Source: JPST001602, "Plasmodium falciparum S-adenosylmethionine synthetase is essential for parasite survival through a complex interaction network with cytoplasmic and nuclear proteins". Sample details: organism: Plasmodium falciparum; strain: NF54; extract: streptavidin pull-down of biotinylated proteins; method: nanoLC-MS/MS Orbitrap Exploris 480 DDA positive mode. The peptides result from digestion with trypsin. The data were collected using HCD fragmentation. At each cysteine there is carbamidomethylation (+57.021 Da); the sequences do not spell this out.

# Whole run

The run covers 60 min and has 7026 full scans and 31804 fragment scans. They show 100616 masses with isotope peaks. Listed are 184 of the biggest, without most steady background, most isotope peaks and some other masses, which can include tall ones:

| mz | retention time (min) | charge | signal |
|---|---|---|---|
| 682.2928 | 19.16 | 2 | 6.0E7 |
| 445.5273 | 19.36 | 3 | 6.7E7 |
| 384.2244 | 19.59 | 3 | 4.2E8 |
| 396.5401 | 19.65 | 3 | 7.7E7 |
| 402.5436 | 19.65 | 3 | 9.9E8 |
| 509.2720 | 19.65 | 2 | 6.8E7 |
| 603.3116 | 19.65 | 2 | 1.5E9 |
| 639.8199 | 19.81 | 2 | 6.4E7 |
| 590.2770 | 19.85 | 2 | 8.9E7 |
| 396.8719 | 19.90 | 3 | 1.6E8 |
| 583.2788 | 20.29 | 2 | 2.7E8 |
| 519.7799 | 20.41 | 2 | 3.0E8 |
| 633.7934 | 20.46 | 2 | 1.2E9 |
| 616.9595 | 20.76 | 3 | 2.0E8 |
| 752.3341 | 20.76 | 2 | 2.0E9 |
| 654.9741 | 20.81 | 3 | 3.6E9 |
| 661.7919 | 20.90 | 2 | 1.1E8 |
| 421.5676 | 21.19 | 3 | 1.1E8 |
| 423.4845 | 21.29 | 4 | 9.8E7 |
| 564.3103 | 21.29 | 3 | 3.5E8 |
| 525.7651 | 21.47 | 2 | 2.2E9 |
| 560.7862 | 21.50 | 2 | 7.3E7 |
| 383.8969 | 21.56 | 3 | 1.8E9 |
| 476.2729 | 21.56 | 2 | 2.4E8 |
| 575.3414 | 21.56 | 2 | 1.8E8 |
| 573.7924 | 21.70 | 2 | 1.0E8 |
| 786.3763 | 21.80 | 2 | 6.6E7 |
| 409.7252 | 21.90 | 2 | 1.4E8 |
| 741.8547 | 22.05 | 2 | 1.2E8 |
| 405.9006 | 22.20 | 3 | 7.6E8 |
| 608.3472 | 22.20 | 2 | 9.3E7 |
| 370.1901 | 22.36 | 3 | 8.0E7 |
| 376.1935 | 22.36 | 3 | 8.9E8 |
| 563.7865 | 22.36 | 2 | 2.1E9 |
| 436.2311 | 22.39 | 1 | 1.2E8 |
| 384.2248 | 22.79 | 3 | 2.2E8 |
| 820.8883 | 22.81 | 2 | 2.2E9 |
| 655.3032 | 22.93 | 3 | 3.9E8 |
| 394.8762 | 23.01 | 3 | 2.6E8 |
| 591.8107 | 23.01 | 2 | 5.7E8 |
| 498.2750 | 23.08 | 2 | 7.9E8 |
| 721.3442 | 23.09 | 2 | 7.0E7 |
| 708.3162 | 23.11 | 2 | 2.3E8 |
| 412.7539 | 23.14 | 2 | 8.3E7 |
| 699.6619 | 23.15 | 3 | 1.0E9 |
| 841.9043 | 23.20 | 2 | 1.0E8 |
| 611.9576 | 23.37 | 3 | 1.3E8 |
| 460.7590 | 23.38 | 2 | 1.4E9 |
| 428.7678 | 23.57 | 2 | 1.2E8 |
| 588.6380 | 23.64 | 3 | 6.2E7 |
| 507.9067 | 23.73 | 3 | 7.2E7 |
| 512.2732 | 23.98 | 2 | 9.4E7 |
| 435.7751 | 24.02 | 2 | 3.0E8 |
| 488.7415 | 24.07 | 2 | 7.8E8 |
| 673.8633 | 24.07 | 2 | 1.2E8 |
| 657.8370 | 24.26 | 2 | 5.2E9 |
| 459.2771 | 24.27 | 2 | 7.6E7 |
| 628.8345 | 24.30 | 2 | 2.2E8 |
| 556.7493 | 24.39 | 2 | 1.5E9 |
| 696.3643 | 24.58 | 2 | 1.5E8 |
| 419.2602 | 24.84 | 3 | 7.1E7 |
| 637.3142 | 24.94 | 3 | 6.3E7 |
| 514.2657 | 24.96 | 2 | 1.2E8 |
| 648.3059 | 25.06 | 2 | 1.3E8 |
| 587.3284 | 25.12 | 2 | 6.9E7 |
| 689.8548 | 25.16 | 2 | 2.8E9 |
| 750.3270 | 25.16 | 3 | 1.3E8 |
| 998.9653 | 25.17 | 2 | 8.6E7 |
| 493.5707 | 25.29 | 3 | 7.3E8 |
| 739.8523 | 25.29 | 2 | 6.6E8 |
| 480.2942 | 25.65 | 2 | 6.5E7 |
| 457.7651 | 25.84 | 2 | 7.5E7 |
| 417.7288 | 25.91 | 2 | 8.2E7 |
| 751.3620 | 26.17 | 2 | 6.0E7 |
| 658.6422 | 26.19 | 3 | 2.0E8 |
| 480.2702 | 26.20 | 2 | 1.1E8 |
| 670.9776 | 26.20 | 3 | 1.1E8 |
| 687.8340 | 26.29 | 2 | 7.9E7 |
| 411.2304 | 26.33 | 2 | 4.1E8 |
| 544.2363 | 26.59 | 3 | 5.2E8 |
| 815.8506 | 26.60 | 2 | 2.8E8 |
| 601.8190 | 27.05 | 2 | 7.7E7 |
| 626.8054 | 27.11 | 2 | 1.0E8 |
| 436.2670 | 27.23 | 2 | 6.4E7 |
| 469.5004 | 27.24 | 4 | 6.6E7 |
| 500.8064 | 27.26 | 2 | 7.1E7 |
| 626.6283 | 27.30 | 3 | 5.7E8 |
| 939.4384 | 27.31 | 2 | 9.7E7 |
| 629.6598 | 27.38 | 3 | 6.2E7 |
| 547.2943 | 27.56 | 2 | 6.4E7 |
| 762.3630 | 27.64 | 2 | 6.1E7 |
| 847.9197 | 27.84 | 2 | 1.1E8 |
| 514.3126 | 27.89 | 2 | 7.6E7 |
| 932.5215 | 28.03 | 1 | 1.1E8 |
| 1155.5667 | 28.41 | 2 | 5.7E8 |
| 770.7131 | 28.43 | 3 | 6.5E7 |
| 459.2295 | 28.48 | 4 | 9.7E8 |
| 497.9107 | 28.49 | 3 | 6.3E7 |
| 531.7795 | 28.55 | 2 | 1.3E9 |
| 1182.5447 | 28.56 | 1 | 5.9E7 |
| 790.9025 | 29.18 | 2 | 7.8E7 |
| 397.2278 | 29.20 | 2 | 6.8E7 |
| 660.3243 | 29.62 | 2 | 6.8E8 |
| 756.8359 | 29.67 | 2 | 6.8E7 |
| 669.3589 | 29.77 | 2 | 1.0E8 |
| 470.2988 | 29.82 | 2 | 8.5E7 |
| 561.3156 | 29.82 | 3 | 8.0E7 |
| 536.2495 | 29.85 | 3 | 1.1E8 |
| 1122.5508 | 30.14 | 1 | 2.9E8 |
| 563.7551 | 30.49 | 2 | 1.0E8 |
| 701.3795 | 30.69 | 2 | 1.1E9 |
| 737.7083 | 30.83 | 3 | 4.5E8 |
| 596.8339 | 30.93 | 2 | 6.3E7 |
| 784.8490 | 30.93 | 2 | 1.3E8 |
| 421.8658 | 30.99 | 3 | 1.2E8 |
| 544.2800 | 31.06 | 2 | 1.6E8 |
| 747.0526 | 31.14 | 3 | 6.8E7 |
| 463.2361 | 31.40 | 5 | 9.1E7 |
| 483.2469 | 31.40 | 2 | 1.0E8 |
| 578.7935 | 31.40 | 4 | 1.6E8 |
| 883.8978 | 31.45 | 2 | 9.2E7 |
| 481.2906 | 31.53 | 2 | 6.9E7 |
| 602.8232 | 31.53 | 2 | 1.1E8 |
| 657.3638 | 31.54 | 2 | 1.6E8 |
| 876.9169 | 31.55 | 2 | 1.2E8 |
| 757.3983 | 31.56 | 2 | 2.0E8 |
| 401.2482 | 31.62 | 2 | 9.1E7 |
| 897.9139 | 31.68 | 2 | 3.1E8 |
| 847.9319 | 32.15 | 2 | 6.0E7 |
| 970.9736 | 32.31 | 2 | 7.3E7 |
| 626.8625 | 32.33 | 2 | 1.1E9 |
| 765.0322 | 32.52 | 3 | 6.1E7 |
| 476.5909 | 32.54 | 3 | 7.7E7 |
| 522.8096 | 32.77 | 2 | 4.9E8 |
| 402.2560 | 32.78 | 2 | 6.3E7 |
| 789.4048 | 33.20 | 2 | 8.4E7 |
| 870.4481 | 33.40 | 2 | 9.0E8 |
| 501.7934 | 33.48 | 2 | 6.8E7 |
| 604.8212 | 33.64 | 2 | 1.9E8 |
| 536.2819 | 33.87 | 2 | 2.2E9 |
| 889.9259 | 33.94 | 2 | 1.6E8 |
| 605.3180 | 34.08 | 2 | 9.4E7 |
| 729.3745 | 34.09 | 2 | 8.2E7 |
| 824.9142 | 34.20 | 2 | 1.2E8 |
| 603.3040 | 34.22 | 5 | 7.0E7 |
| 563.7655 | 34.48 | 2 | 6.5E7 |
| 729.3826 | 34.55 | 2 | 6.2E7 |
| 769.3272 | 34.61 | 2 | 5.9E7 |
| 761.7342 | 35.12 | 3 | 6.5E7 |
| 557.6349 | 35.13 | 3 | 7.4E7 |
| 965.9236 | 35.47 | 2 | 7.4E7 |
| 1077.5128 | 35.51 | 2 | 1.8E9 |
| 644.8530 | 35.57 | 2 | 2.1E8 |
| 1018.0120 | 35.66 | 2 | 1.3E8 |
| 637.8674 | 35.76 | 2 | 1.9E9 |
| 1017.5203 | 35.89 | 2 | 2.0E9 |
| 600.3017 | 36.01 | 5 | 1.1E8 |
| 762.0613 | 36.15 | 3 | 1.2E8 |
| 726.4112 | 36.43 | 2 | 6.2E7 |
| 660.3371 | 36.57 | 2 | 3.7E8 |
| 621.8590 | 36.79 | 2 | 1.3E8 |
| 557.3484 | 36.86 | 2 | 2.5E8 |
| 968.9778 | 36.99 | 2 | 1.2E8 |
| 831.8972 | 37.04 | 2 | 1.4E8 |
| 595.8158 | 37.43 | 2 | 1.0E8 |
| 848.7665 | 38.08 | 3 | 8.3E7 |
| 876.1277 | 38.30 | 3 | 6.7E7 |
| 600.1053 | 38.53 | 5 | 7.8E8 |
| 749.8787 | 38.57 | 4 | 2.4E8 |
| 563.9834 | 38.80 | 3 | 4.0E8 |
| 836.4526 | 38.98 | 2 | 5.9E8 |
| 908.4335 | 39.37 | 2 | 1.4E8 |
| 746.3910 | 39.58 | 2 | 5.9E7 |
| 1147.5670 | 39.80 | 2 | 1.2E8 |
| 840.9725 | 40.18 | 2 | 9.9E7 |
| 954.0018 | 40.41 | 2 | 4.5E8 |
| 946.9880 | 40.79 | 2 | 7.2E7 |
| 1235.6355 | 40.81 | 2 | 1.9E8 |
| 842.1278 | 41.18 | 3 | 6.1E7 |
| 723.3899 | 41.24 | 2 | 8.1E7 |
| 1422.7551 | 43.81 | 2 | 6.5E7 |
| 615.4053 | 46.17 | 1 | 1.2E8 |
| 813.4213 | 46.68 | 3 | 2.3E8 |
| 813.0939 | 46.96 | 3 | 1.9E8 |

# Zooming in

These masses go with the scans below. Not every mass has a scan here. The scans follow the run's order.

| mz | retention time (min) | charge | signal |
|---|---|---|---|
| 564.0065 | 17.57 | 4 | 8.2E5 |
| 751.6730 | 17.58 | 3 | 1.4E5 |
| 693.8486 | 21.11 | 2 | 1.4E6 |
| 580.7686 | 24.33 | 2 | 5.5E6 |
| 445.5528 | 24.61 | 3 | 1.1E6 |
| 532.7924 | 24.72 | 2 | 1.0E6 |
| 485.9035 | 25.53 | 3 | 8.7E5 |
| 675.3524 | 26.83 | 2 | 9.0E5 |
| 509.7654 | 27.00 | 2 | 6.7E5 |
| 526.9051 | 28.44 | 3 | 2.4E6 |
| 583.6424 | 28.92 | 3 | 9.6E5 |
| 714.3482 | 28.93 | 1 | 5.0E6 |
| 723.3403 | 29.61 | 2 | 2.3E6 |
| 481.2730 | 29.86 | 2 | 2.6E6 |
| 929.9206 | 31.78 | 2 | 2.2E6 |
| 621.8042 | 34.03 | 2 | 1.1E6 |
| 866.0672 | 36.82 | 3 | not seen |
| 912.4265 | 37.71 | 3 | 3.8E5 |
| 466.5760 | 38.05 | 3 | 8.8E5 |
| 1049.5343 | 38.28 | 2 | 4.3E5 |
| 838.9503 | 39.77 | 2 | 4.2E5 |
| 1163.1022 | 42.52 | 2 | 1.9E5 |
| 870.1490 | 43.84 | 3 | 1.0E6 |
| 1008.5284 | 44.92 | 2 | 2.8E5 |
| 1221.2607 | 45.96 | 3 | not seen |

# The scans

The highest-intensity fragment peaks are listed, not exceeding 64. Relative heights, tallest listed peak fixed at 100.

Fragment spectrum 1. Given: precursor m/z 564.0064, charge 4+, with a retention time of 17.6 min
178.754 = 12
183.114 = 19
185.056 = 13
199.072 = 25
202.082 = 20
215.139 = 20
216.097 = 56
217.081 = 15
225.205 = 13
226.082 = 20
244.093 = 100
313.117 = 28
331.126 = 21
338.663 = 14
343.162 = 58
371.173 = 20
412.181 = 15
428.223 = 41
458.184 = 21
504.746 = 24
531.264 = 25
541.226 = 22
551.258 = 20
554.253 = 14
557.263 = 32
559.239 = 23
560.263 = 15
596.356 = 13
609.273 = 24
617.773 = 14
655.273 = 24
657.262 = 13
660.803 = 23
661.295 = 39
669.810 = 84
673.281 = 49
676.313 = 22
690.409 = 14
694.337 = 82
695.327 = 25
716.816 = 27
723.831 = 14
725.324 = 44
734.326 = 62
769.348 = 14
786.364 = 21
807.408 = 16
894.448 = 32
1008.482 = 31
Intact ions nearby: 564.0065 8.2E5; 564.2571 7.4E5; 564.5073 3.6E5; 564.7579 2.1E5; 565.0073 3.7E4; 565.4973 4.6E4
Matched peaks: y4 (428.223), y5 (557.263), y6 (694.337), y7 (807.408), y8 (894.448), y9 (1008.482), y9^2+ (504.746), y12^2+ (669.810), y13^2+ (734.326), b2 (244.093), b3 (343.162), b4 (458.184), b5 (559.239), b6 (673.281), b7 (786.364), y6-18 (676.313), y6-18^2+ (338.663), y10-18^2+ (560.263), y11-17^2+ (617.773), y12-18^2+ (660.803), y12-17^2+ (661.295), y13-18^2+ (725.324), b2-18 (226.082), b5-18 (541.226), b6-18 (655.273), b7-17 (769.348), a2 (216.097), internal-DT-18 (199.072), internal-SN (202.082), internal-DT (217.081), internal-DTN-18 (313.117), internal-DTN (331.126)
Candidates, best first:
1) NEVDTNIESNENSIHESGHK 99%

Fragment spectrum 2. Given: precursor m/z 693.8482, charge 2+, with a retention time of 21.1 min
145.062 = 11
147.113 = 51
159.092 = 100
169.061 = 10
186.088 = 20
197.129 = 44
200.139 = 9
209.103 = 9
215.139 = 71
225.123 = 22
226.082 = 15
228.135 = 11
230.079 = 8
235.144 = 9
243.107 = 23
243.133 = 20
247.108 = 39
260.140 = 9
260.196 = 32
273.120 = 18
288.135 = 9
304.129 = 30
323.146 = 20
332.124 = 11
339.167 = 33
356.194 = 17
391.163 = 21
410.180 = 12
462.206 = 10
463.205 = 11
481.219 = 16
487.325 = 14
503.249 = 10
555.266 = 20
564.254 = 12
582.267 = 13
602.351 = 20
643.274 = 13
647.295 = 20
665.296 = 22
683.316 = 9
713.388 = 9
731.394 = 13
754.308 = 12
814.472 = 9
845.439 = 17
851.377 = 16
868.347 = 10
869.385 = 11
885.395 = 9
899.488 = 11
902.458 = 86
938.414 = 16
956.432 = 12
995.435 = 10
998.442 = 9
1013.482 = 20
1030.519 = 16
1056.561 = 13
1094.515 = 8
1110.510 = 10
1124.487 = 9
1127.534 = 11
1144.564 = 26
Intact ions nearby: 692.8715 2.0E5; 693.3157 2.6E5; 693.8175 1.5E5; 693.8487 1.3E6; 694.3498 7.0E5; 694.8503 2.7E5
Matched peaks: y1 (147.113), y2 (260.196), y4 (487.325), y5 (602.351), y6 (731.394), y7 (845.439), y8 (902.458), y9 (1030.519), y10 (1144.564), b2 (243.133), y6-18 (713.388), y9-17 (1013.482), y10-17 (1127.534), b2-18 (225.123), b3-18 (339.167), a2 (215.139), internal-LNQ (356.194)
Candidates, best first:
1) ELNQGNEDNIIK 99%

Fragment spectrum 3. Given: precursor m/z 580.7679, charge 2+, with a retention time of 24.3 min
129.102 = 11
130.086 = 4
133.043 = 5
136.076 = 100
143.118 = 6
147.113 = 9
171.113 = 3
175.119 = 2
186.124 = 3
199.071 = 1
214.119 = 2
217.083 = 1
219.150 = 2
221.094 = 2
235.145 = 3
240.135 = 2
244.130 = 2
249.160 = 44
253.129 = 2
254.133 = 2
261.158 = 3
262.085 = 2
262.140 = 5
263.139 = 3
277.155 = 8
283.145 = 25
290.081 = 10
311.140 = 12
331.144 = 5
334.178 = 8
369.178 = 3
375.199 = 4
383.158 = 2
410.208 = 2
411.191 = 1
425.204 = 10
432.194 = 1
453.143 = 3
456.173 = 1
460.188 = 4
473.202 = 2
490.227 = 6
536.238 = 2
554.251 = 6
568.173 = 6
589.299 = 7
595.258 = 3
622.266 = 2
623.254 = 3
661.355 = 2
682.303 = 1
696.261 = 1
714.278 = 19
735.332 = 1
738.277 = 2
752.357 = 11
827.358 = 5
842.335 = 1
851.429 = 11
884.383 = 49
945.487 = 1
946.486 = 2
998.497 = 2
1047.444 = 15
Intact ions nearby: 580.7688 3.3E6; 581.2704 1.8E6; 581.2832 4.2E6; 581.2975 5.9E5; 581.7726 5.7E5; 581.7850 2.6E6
Matched peaks: y1 (147.113), y2 (262.140), y3 (425.204), y4 (554.251), y5 (714.278), y6 (827.358), y7 (884.383), y8 (1047.444), b2 (277.155), b3 (334.178), y1-18 (129.102), y1-17 (130.086), y2-18 (244.130), y4-18 (536.238), y5-18 (696.261), a2 (249.160), internal-GI-28 (143.118), internal-GI (171.113), internal-YG (221.094), internal-CE-28 (262.085), internal-CE (290.081), internal-GIC (331.144), internal-CEY (453.143), internal-GICE (460.188), internal-CEYD (568.173), Imm-C(cam) (133.043), Imm-Y (136.076)
Candidates, best first:
1) LYGICEYDK 99%
Looks chimeric with: YFVYVDNNK/2 at m/z 581.28, with y2 (261.158), b2 (311.140), y3 (375.199), b3 (410.208), y4 (490.227), y5 (589.299), y6 (752.357), y7 (851.429), y8 (998.497)

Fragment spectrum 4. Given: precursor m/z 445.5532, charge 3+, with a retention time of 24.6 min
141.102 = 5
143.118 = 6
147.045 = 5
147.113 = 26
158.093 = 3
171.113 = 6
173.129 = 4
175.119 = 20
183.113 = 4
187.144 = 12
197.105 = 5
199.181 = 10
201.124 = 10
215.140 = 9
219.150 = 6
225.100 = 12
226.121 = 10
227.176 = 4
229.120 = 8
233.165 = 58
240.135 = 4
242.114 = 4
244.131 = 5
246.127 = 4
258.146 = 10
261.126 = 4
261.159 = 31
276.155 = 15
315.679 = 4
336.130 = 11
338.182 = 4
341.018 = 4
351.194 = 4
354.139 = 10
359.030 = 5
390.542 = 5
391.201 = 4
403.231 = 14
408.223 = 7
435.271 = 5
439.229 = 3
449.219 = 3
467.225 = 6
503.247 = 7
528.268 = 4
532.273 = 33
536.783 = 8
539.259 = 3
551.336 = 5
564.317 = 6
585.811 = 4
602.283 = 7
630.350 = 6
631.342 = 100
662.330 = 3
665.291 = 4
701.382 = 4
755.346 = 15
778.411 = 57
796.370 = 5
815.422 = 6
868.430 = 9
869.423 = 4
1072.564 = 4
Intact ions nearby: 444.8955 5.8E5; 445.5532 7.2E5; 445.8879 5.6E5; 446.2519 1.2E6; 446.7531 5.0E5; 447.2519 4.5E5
Matched peaks: y1 (147.113), y2 (261.159), y3 (408.223), y4 (539.259), y6 (755.346), y7 (868.430), y8^2+ (503.247), b4 (467.225), b7 (796.370), y2-17 (244.131), y3-17 (391.201), y10-18^2+ (602.283), b4-18 (449.219), a2 (215.140), a4 (439.229), internal-ESH-18 (336.130), internal-SHL (338.182), internal-ESH (354.139)
Candidates, best first:
1) IESHLSEMFNK 99%

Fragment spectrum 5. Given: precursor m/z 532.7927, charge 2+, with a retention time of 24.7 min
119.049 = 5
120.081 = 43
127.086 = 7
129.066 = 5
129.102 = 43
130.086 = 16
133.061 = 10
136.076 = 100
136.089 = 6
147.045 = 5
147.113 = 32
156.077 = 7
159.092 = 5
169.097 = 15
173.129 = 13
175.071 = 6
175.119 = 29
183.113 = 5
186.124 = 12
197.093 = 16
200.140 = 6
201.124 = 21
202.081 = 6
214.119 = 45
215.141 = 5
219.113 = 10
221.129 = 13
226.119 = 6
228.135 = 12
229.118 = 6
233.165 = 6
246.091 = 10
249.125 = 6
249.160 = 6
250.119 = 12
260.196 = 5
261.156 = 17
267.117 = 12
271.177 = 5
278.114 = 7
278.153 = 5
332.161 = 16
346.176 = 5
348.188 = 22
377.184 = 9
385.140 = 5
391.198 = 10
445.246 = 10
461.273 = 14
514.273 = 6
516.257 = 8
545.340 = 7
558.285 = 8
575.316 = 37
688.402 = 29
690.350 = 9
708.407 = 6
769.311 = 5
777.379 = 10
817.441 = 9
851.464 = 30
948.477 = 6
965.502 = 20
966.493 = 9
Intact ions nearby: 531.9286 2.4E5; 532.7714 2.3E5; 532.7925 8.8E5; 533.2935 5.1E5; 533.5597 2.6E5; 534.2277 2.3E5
Matched peaks: y1 (147.113), y2 (261.156), y3 (348.188), y4 (461.273), y5 (575.316), y6 (688.402), y7 (851.464), y8 (965.502), b2 (214.119), b3 (377.184), y1-18 (129.102), y1-17 (130.086), y5-17 (558.285), y8-17 (948.477), b2-17 (197.093), a2 (186.124), internal-LS-28 (173.129), internal-LS-18 (183.113), internal-LN-28 (200.140), internal-LS (201.124), internal-SN (202.081), internal-LN (228.135), internal-NY-28 (250.119), internal-NY (278.114), internal-NYL (391.198), Imm-Y (136.076)
Candidates, best first:
1) VNYLNLSNK 99%

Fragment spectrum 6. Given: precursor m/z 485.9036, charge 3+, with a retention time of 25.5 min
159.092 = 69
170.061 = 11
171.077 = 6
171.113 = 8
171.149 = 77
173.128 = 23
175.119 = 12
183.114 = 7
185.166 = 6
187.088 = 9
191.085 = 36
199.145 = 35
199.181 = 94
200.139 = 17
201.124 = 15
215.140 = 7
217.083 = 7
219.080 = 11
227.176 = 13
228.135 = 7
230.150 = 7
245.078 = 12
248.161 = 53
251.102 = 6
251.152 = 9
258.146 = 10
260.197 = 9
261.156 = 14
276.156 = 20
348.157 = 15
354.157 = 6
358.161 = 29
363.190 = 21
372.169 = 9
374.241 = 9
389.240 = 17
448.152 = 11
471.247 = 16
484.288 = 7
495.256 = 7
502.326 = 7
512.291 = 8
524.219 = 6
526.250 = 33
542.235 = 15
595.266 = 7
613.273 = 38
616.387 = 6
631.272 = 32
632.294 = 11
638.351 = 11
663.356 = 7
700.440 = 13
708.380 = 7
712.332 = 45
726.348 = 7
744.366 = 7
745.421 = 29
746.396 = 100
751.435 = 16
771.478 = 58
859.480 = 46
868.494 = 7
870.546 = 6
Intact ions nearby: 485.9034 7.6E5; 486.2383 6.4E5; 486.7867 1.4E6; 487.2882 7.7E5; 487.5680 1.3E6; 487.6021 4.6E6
Matched peaks: y2 (248.161), y3 (363.190), y4 (526.250), y5 (712.332), b3 (372.169), b6 (631.272), b7 (744.366), y2-18 (230.150), y5-17^2+ (348.157), b3-18 (354.157), b5-18 (542.235), b6-18 (613.273), b7-18 (726.348), Imm-W (159.092)
Candidates, best first:
1) SFHSTAIWYDTK 99%

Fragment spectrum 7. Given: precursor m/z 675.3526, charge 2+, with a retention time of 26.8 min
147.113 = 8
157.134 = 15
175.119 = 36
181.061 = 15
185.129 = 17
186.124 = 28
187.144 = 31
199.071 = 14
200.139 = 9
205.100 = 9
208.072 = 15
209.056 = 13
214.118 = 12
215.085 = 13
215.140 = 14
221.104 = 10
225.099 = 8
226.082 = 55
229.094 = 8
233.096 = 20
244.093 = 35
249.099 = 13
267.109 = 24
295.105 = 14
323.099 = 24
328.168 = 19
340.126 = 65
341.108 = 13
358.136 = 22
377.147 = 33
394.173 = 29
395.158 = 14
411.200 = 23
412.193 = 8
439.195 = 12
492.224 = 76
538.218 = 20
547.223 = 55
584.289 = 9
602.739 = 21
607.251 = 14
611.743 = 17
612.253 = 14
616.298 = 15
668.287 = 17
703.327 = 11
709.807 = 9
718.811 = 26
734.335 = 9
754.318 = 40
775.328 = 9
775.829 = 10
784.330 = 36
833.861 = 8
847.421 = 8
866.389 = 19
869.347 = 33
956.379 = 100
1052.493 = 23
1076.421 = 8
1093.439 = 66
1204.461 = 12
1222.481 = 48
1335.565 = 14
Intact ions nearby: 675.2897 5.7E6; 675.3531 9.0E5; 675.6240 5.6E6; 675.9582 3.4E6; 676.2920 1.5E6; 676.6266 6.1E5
Matched peaks: y1 (147.113), y5 (616.298), y6 (703.327), y7 (866.389), y9 (1052.493), b2 (185.129), a2 (157.134)
Candidates, best first:
1) ALISVYSPNEEK 90%
Looks chimeric with: ENNVMTIEHSDFDGMER/3 at m/z 675.29, with y1 (175.119), b2 (244.093), b3 (358.136), y4 (492.224), y5 (607.251), y6 (754.318), y7 (869.347), y8 (956.379), y9 (1093.439), y10 (1222.481), y11 (1335.565)

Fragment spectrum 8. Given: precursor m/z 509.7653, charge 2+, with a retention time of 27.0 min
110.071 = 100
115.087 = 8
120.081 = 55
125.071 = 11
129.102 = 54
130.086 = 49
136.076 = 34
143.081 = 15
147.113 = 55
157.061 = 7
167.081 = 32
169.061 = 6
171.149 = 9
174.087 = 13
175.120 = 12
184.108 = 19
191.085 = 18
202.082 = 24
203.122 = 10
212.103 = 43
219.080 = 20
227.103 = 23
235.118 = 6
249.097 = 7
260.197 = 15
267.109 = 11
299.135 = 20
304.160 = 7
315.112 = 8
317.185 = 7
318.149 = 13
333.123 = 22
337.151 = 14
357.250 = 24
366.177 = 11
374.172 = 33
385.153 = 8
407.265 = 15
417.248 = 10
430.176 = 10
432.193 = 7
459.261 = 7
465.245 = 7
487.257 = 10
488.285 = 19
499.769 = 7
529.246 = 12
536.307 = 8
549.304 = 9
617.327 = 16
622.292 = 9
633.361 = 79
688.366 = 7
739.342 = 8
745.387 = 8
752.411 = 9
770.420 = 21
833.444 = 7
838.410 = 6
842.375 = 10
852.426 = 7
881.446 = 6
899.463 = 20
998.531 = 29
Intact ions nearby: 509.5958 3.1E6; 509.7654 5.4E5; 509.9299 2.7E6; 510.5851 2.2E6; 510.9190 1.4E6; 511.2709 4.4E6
Matched peaks: y1 (147.113), y2 (260.197), y3 (357.250), y7 (833.444), y1-18 (129.102), y1-17 (130.086), y8-18^2+ (465.245), b2-17 (169.061), b4-18 (430.176), Imm-F (120.081)
Candidates, best first:
1) ANDFDVPLK 99%

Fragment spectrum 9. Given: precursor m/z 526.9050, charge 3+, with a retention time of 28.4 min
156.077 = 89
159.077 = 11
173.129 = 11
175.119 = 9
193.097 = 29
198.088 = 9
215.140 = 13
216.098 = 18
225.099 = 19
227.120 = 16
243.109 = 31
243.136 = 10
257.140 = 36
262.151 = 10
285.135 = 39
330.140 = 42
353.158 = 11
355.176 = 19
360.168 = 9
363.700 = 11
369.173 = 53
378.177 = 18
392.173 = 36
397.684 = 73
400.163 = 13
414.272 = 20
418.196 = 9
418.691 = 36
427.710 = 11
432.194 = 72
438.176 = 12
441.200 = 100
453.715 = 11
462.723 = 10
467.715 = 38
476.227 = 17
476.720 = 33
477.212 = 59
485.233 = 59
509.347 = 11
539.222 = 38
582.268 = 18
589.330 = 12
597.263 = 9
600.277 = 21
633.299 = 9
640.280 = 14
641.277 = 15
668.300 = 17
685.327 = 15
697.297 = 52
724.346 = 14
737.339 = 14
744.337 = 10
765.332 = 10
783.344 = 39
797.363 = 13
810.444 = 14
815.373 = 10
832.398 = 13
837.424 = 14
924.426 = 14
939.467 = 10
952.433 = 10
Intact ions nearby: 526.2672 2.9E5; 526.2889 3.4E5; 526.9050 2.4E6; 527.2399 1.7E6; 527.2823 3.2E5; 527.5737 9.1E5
Matched peaks: y1 (156.077), y2 (243.109), y3 (330.140), y4 (477.212), y5 (640.280), y6 (697.297), b4 (438.176), b5 (539.222), b7 (783.344), b7^2+ (392.173), y2-18 (225.099), b7-18 (765.332), a2 (159.077), internal-NHT (353.158)
Candidates, best first:
1) GENHTPFVGYFSSH 99%

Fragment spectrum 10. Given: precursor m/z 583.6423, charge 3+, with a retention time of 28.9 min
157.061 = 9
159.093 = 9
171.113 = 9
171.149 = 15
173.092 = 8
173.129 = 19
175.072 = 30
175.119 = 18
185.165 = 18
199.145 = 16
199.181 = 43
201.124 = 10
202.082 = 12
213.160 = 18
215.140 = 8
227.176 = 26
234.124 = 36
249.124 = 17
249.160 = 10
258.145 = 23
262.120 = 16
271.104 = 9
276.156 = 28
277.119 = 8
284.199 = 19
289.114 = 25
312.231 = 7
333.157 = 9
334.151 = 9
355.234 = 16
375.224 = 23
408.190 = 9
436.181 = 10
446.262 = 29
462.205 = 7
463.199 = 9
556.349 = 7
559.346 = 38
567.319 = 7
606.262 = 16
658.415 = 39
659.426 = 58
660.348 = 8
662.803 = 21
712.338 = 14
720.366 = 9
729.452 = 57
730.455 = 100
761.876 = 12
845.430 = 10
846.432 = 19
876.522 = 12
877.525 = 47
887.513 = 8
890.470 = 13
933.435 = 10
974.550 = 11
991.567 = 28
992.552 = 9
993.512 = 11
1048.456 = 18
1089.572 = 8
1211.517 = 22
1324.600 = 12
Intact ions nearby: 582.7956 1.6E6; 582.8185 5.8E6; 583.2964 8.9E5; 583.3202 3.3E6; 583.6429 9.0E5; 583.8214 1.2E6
Matched peaks: y1 (175.119), y7 (933.435), y8 (1048.456), y9 (1211.517), y9^2+ (606.262), y10 (1324.600), y10^2+ (662.803), y11^2+ (712.338), y12^2+ (761.876), b2 (227.176), a2 (199.181)
Candidates, best first:
1) ILVVLYDEEKEQDR 99%

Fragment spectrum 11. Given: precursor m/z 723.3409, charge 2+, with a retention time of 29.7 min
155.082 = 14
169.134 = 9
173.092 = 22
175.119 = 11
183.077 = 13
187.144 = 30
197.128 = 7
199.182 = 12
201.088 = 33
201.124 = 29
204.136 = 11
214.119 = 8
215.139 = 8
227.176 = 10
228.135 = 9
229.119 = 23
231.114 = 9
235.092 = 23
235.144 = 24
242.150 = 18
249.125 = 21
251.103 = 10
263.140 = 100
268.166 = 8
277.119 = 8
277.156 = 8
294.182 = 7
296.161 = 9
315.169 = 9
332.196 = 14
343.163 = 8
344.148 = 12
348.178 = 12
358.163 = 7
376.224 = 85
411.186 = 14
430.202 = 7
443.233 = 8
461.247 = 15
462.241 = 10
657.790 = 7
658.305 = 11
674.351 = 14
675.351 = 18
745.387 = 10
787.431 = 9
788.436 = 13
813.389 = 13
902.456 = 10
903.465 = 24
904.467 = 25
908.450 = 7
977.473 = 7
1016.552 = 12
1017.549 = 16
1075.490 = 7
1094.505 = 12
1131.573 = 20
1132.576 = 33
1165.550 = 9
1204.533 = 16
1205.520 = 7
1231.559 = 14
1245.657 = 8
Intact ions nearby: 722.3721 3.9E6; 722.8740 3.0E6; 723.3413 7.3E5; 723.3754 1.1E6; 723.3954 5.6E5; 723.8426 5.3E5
Matched peaks: y2 (294.182), y7 (813.389), y9 (1075.490), y10 (1204.533), b2 (242.150), y2-17 (277.156), y11-18^2+ (657.790)
Candidates, best first:
1) IQEDFGSFNNFK 90%
Looks chimeric with: EAIDLDINVEQGK/2 at m/z 722.37, with b2 (201.088), y2 (204.136), y3 (332.196), y6 (674.351), y7 (787.431), y8 (902.456)

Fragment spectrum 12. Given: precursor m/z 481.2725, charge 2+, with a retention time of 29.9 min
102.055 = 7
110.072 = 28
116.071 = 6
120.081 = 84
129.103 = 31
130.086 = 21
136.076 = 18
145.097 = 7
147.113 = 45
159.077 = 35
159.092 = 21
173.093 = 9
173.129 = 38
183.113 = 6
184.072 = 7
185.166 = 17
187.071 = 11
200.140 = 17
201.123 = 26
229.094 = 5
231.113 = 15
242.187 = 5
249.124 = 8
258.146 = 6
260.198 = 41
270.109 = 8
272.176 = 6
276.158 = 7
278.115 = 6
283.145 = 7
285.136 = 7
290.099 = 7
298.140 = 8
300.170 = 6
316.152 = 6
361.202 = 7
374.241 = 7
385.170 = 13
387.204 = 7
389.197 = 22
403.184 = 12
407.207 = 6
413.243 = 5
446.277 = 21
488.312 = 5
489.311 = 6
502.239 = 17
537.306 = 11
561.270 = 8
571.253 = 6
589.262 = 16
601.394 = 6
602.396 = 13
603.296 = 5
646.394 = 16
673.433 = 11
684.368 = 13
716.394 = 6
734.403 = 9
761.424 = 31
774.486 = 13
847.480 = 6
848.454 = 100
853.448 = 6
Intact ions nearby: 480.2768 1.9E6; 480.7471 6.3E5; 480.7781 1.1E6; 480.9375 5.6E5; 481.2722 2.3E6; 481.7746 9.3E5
Matched peaks: y1 (147.113), y2 (260.198), y3 (446.277), y5 (646.394), y6 (761.424), y7 (848.454), b2 (201.123), b3 (316.152), b4 (403.184), y1-18 (129.103), y1-17 (130.086), y2-18 (242.187), b2-18 (183.113), b3-18 (298.140), b4-18 (385.170), a2 (173.129), internal-LW-28 (272.176), internal-SDS (290.099), internal-LW (300.170), internal-SLW (387.204), Imm-W (159.092)
Candidates, best first:
1) ISDSLWIK 99%

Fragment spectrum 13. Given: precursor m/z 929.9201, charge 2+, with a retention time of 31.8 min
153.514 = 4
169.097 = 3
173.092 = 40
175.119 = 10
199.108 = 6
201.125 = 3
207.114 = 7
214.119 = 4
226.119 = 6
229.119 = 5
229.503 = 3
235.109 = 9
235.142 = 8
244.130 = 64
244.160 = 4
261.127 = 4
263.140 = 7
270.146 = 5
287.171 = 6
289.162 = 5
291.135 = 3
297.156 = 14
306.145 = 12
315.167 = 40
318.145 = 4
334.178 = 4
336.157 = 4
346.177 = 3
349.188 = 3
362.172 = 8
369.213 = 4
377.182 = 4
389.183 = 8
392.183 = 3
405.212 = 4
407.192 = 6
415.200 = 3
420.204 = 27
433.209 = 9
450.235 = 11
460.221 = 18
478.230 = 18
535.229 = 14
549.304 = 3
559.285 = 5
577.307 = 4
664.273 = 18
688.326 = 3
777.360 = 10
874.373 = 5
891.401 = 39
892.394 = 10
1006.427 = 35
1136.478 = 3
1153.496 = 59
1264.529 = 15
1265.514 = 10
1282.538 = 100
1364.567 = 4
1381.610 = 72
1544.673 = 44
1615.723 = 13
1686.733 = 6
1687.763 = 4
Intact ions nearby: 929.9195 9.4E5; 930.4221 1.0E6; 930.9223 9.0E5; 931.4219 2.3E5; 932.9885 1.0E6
Matched peaks: y1 (175.119), y2 (289.162), y3 (420.204), y4 (535.229), y5 (664.273), y6 (777.360), y7 (891.401), y8 (1006.427), y9 (1153.496), y10 (1282.538), y11 (1381.610), y12 (1544.673), y14 (1686.733), b2 (173.092), b3 (244.130), b4 (315.167), b5 (478.230), y7-17 (874.373), y9-17 (1136.478), y10-18 (1264.529), y10-17 (1265.514), b3-18 (226.119), b4-18 (297.156), b5-18 (460.221), b6-18 (559.285), b7-18 (688.326), a4 (287.171), a5 (450.235), internal-VE-28 (201.125), internal-AY-28 (207.114), internal-AAA (214.119), internal-VE (229.119), internal-AY (235.109), internal-YV (263.140), internal-AAY (306.145), internal-AYV (334.178), internal-AAAY (377.182), internal-YVE (392.183), internal-AAYV (405.212)
Candidates, best first:
1) TAAAYVEFDNIEDMNR 99%

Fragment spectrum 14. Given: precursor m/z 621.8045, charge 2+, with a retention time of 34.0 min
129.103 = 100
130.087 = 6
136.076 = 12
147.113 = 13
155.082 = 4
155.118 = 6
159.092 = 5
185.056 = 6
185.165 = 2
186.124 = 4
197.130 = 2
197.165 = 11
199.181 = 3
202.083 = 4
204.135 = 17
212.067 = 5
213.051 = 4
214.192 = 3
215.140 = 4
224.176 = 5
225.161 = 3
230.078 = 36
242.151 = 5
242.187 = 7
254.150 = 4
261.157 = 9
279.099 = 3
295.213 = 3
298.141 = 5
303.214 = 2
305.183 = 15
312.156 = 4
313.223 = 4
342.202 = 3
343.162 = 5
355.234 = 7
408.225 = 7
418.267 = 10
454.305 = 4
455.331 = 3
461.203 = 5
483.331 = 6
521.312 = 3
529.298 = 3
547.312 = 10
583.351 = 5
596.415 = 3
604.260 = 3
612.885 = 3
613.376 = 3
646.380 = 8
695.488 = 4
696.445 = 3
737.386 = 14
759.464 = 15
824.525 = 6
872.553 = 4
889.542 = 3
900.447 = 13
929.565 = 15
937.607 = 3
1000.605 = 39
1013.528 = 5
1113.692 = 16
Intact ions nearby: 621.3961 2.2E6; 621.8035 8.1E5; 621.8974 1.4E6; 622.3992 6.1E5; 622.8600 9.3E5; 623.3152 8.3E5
Matched peaks: y1 (147.113), y2 (261.157), y3 (408.225), y4 (521.312), y6 (737.386), y7 (900.447), y8 (1013.528), b2 (230.078), b3 (343.162), y1-18 (129.103), y1-17 (130.087), b2-18 (212.067), b2-17 (213.051), a2 (202.083), Imm-Y (136.076)
Candidates, best first:
1) DNLYDTLFNK 99%
Looks chimeric with: KLAGILVELTGK/2 at m/z 621.40, with y2 (204.135), b2 (242.187), y3 (305.183), b3 (313.223), y4 (418.267), b5 (483.331), y5 (547.312), b6 (596.415), y6 (646.380), y7 (759.464), b8 (824.525), y8 (872.553), y9 (929.565), b9 (937.607), y10 (1000.605), y11 (1113.692)

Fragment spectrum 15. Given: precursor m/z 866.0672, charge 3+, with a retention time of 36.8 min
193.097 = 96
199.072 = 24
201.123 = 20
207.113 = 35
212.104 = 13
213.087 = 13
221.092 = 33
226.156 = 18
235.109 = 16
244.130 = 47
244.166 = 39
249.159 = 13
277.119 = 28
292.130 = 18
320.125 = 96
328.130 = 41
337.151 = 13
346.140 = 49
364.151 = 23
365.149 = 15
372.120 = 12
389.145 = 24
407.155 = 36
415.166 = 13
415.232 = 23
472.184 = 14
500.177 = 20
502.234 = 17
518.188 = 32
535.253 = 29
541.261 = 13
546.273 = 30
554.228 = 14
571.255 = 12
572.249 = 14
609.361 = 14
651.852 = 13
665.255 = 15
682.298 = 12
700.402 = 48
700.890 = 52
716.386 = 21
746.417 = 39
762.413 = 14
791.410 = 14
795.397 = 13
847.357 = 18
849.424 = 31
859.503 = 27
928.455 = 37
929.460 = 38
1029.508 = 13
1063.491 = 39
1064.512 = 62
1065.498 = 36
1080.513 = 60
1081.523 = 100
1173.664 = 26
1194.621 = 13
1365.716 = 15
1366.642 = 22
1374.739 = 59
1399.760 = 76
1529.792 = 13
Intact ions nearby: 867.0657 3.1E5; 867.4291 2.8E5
Matched peaks: y5 (609.361), y6 (746.417), y7 (859.503), y10 (1173.664), y11^2+ (651.852), y12 (1399.760), b2 (221.092), y14-17^2+ (849.424), a2 (193.097)
Candidates, best first:
1) GYSDDENTWEPESNLIHLTTFK 90%

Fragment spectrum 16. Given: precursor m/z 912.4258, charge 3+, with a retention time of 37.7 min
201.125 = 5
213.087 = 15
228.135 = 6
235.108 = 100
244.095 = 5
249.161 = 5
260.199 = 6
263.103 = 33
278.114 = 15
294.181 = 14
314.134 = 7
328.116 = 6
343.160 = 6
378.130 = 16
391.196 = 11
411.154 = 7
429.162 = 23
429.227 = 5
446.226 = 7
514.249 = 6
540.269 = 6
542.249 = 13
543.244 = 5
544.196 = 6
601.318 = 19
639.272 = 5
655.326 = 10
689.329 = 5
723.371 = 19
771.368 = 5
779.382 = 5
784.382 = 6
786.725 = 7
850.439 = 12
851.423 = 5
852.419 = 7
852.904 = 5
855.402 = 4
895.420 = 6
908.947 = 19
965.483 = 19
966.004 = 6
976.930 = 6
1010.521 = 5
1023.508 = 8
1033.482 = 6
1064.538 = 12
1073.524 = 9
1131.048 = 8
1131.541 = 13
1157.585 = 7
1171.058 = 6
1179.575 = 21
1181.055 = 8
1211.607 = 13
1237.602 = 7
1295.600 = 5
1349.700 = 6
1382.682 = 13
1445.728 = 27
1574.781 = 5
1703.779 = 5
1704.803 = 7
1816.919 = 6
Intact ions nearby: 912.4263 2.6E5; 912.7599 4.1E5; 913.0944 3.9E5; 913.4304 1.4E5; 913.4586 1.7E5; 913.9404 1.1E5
Matched peaks: y2 (294.181), y7 (850.439), y8 (965.483), y9 (1064.538), y10 (1211.607), y12 (1445.728), y12^2+ (723.371), y13 (1574.781), y14 (1703.779), y14^2+ (852.419), y15 (1816.919), y15^2+ (908.947), y18^2+ (1073.524), y19^2+ (1131.048), y20^2+ (1179.575), b2 (263.103), b3 (378.130), y13-17^2+ (779.382), y20-17^2+ (1171.058), a2 (235.108), internal-DP (213.087), internal-NI (228.135), internal-PDT (314.134), internal-DPD (328.116), internal-DPDT (429.162), internal-PDTDI (542.249), y19^2+ isotope (1131.541)
Candidates, best first:
1) DFDPDTDILEEPHFVDSQNNIFK 99%

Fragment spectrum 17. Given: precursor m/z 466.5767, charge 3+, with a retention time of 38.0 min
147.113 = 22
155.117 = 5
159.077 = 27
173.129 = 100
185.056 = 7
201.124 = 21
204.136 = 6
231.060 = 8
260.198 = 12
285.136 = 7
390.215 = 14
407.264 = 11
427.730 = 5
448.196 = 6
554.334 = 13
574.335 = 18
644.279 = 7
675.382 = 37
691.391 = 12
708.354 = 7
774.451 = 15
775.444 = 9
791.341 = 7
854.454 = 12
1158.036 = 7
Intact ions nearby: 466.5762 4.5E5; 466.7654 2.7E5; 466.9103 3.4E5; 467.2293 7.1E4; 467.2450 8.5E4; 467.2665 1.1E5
Matched peaks: y1 (147.113), y2 (260.198), y3 (407.264), y3^2+ (204.136), y4 (554.334), y5 (691.391), y6 (854.454), y6^2+ (427.730), b2 (201.124), a2 (173.129), internal-DD (231.060), internal-HF (285.136), internal-YHF (448.196)
Candidates, best first:
1) TVDDLYHFFLK 99%

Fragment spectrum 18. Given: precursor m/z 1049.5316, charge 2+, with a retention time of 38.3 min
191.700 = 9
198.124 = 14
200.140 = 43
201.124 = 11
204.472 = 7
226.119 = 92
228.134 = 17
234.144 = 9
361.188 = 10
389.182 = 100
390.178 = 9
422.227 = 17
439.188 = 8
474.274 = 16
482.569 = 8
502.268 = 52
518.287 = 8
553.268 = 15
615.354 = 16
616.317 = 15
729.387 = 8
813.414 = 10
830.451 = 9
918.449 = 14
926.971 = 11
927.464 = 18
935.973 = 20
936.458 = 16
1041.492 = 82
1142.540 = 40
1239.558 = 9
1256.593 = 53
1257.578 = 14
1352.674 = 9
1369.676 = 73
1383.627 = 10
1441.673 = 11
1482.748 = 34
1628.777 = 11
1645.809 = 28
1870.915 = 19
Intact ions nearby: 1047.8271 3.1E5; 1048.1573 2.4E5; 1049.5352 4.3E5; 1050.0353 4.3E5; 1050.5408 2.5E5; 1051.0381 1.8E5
Matched peaks: y2 (234.144), y4 (422.227), y5 (553.268), y9 (1041.492), y10 (1142.540), y11 (1256.593), y12 (1369.676), y13 (1482.748), y14 (1645.809), y16 (1870.915), y16^2+ (935.973), b2 (228.134), b5 (616.317), b6 (729.387), y11-17 (1239.558), y14-17 (1628.777), y16-18^2+ (926.971), y16-17^2+ (927.464), a2 (200.140), internal-PQ-28 (198.124), internal-PQ (226.119), internal-PQY (389.182), internal-IPQY (502.268), internal-PQYIL (615.354)
Candidates, best first:
1) NIPQYILNTPYEVMSTSK 99%

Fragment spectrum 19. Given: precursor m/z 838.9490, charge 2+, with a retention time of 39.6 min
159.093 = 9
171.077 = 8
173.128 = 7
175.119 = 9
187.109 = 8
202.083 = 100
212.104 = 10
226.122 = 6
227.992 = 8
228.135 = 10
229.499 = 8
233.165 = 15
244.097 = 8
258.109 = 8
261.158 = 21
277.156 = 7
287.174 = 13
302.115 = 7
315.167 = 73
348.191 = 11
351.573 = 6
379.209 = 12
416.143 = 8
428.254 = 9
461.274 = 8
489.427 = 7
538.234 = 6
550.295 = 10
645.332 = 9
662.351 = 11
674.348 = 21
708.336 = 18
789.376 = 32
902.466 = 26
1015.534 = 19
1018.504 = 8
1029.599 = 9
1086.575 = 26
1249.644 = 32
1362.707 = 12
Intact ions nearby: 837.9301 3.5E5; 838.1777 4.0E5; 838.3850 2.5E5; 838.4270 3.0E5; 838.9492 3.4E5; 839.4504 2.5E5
Matched peaks: y2 (261.158), y6 (674.348), y7 (789.376), y8 (902.466), y9 (1015.534), y10 (1086.575), y11 (1249.644), y12 (1362.707), b2 (202.083), b3 (315.167), b4 (428.254), b6 (662.351), b6-17 (645.332), a3 (287.174), internal-NI (228.135), internal-IY (277.156), internal-IYA (348.191), internal-DGNE (416.143), internal-IIYA (461.274)
Candidates, best first:
1) SNIIYALIDGNEINK 99%

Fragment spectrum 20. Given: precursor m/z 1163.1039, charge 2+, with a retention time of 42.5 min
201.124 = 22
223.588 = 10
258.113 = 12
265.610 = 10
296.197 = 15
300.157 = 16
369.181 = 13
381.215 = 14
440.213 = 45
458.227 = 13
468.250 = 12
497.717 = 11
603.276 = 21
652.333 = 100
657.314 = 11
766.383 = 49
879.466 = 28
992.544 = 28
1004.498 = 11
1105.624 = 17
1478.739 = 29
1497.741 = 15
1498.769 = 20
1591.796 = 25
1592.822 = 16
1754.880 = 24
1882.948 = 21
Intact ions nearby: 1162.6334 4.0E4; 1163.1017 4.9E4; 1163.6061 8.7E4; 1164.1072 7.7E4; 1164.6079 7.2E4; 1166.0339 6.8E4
Matched peaks: y3 (381.215), y4 (468.250), y6 (652.333), y7 (766.383), y8 (879.466), y9 (992.544), y10 (1105.624), y13 (1478.739), y14 (1591.796), y15 (1754.880), y17 (1882.948), b2 (201.124), b3-18 (296.197), internal-IEG (300.157)
Candidates, best first:
1) ISIEGAYIEDELLLNPSSFSK 99%

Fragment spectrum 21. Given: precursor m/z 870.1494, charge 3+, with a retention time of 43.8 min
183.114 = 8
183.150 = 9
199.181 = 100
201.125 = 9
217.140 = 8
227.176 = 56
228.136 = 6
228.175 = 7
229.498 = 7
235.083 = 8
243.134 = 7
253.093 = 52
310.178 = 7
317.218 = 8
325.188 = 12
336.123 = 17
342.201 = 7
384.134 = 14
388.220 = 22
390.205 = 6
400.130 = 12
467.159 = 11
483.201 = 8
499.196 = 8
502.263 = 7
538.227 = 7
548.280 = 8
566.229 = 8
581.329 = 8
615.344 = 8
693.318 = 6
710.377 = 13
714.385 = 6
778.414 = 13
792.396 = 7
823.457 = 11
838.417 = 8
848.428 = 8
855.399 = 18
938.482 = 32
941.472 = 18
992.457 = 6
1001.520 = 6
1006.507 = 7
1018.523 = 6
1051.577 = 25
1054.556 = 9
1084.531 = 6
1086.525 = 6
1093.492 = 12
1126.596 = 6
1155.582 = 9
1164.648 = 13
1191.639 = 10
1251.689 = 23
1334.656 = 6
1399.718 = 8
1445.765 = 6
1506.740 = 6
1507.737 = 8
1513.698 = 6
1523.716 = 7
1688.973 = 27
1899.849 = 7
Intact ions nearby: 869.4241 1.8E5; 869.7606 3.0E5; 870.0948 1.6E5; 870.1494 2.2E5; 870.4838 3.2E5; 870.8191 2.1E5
Matched peaks: y3 (317.218), y5 (581.329), y6 (710.377), y7 (823.457), y8 (938.482), y9 (1051.577), y10 (1164.648), y11 (1251.689), y15 (1688.973), y21^2+ (1191.639), b2 (227.176), b6 (693.318), b7 (792.396), y4-17^2+ (201.125), b13-17^2+ (714.385), a2 (199.181), internal-IN (228.136), internal-LE (243.134), internal-PIN (325.188), internal-MGYD (467.159)
Candidates, best first:
1) ILMGYDVKPINISLIDLEYTAVK 99%
Looks chimeric with: LLDNETLYYLNPSGK/2 at m/z 870.45, with b3 (342.201), y4 (388.220), y5 (502.263), y6 (615.344), y7 (778.414), y8 (941.472), y9 (1054.556)

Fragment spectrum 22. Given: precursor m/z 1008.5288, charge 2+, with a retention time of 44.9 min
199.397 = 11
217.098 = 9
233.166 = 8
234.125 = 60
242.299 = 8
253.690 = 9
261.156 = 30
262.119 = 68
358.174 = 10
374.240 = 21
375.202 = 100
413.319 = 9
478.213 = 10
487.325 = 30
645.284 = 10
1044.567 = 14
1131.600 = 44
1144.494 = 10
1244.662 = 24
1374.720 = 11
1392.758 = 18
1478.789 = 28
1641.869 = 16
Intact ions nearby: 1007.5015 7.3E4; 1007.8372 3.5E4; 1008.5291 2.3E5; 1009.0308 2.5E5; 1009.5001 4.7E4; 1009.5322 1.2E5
Matched peaks: y2 (261.156), y3 (374.240), y4 (487.325), y9 (1044.567), y10 (1131.600), y13 (1478.789), b2 (262.119), b3 (375.202), y12-17 (1374.720), b3-17 (358.174), a2 (234.125)
Candidates, best first:
1) NFLYSFLSSENNILLNK 99%

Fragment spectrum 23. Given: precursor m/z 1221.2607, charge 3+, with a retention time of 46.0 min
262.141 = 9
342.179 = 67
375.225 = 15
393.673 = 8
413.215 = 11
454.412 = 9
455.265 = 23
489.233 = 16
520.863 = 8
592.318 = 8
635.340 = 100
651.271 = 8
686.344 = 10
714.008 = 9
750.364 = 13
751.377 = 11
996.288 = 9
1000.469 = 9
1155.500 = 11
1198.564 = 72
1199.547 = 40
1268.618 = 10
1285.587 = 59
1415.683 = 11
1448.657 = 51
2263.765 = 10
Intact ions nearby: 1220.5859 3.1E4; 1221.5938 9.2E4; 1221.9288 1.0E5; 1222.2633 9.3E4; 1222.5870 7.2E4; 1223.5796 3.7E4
Matched peaks: y2 (262.141), y3 (375.225), y5 (635.340), y6 (750.364), y8 (1000.469), y10 (1198.564), y11 (1285.587), y12 (1448.657), b3 (342.179), b4 (455.265), b13 (1268.618), b14 (1415.683), internal-DPYL (489.233)
Candidates, best first:
1) NNLIATGGNDGQLFITDIENLYSPTSYDPYLDK 90%

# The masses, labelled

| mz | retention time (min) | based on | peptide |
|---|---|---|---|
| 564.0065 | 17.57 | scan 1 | NEVDTNIESNENSIHESGHK |
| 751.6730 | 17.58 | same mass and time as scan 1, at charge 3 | NEVDTNIESNENSIHESGHK |
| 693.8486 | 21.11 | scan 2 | ELNQGNEDNIIK |
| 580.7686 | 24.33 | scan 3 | LYGICEYDK |
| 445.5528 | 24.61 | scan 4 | IESHLSEMFNK |
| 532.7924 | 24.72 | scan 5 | VNYLNLSNK |
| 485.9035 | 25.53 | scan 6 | SFHSTAIWYDTK |
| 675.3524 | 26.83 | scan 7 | ALISVYSPNEEK |
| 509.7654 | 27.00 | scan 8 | ANDFDVPLK |
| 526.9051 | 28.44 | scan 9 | GENHTPFVGYFSSH |
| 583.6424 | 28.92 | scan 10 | ILVVLYDEEKEQDR |
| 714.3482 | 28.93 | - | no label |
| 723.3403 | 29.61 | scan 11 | IQEDFGSFNNFK |
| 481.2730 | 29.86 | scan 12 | ISDSLWIK |
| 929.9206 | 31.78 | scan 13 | TAAAYVEFDNIEDMNR |
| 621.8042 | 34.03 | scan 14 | DNLYDTLFNK |
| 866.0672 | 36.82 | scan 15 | GYSDDENTWEPESNLIHLTTFK |
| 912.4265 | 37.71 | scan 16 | DFDPDTDILEEPHFVDSQNNIFK |
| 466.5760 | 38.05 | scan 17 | TVDDLYHFFLK |
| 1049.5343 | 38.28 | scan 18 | NIPQYILNTPYEVMSTSK |
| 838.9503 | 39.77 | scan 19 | SNIIYALIDGNEINK |
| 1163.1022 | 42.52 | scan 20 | ISIEGAYIEDELLLNPSSFSK |
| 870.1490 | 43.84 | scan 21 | ILMGYDVKPINISLIDLEYTAVK |
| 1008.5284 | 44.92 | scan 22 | NFLYSFLSSENNILLNK |
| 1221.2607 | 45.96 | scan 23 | NNLIATGGNDGQLFITDIENLYSPTSYDPYLDK |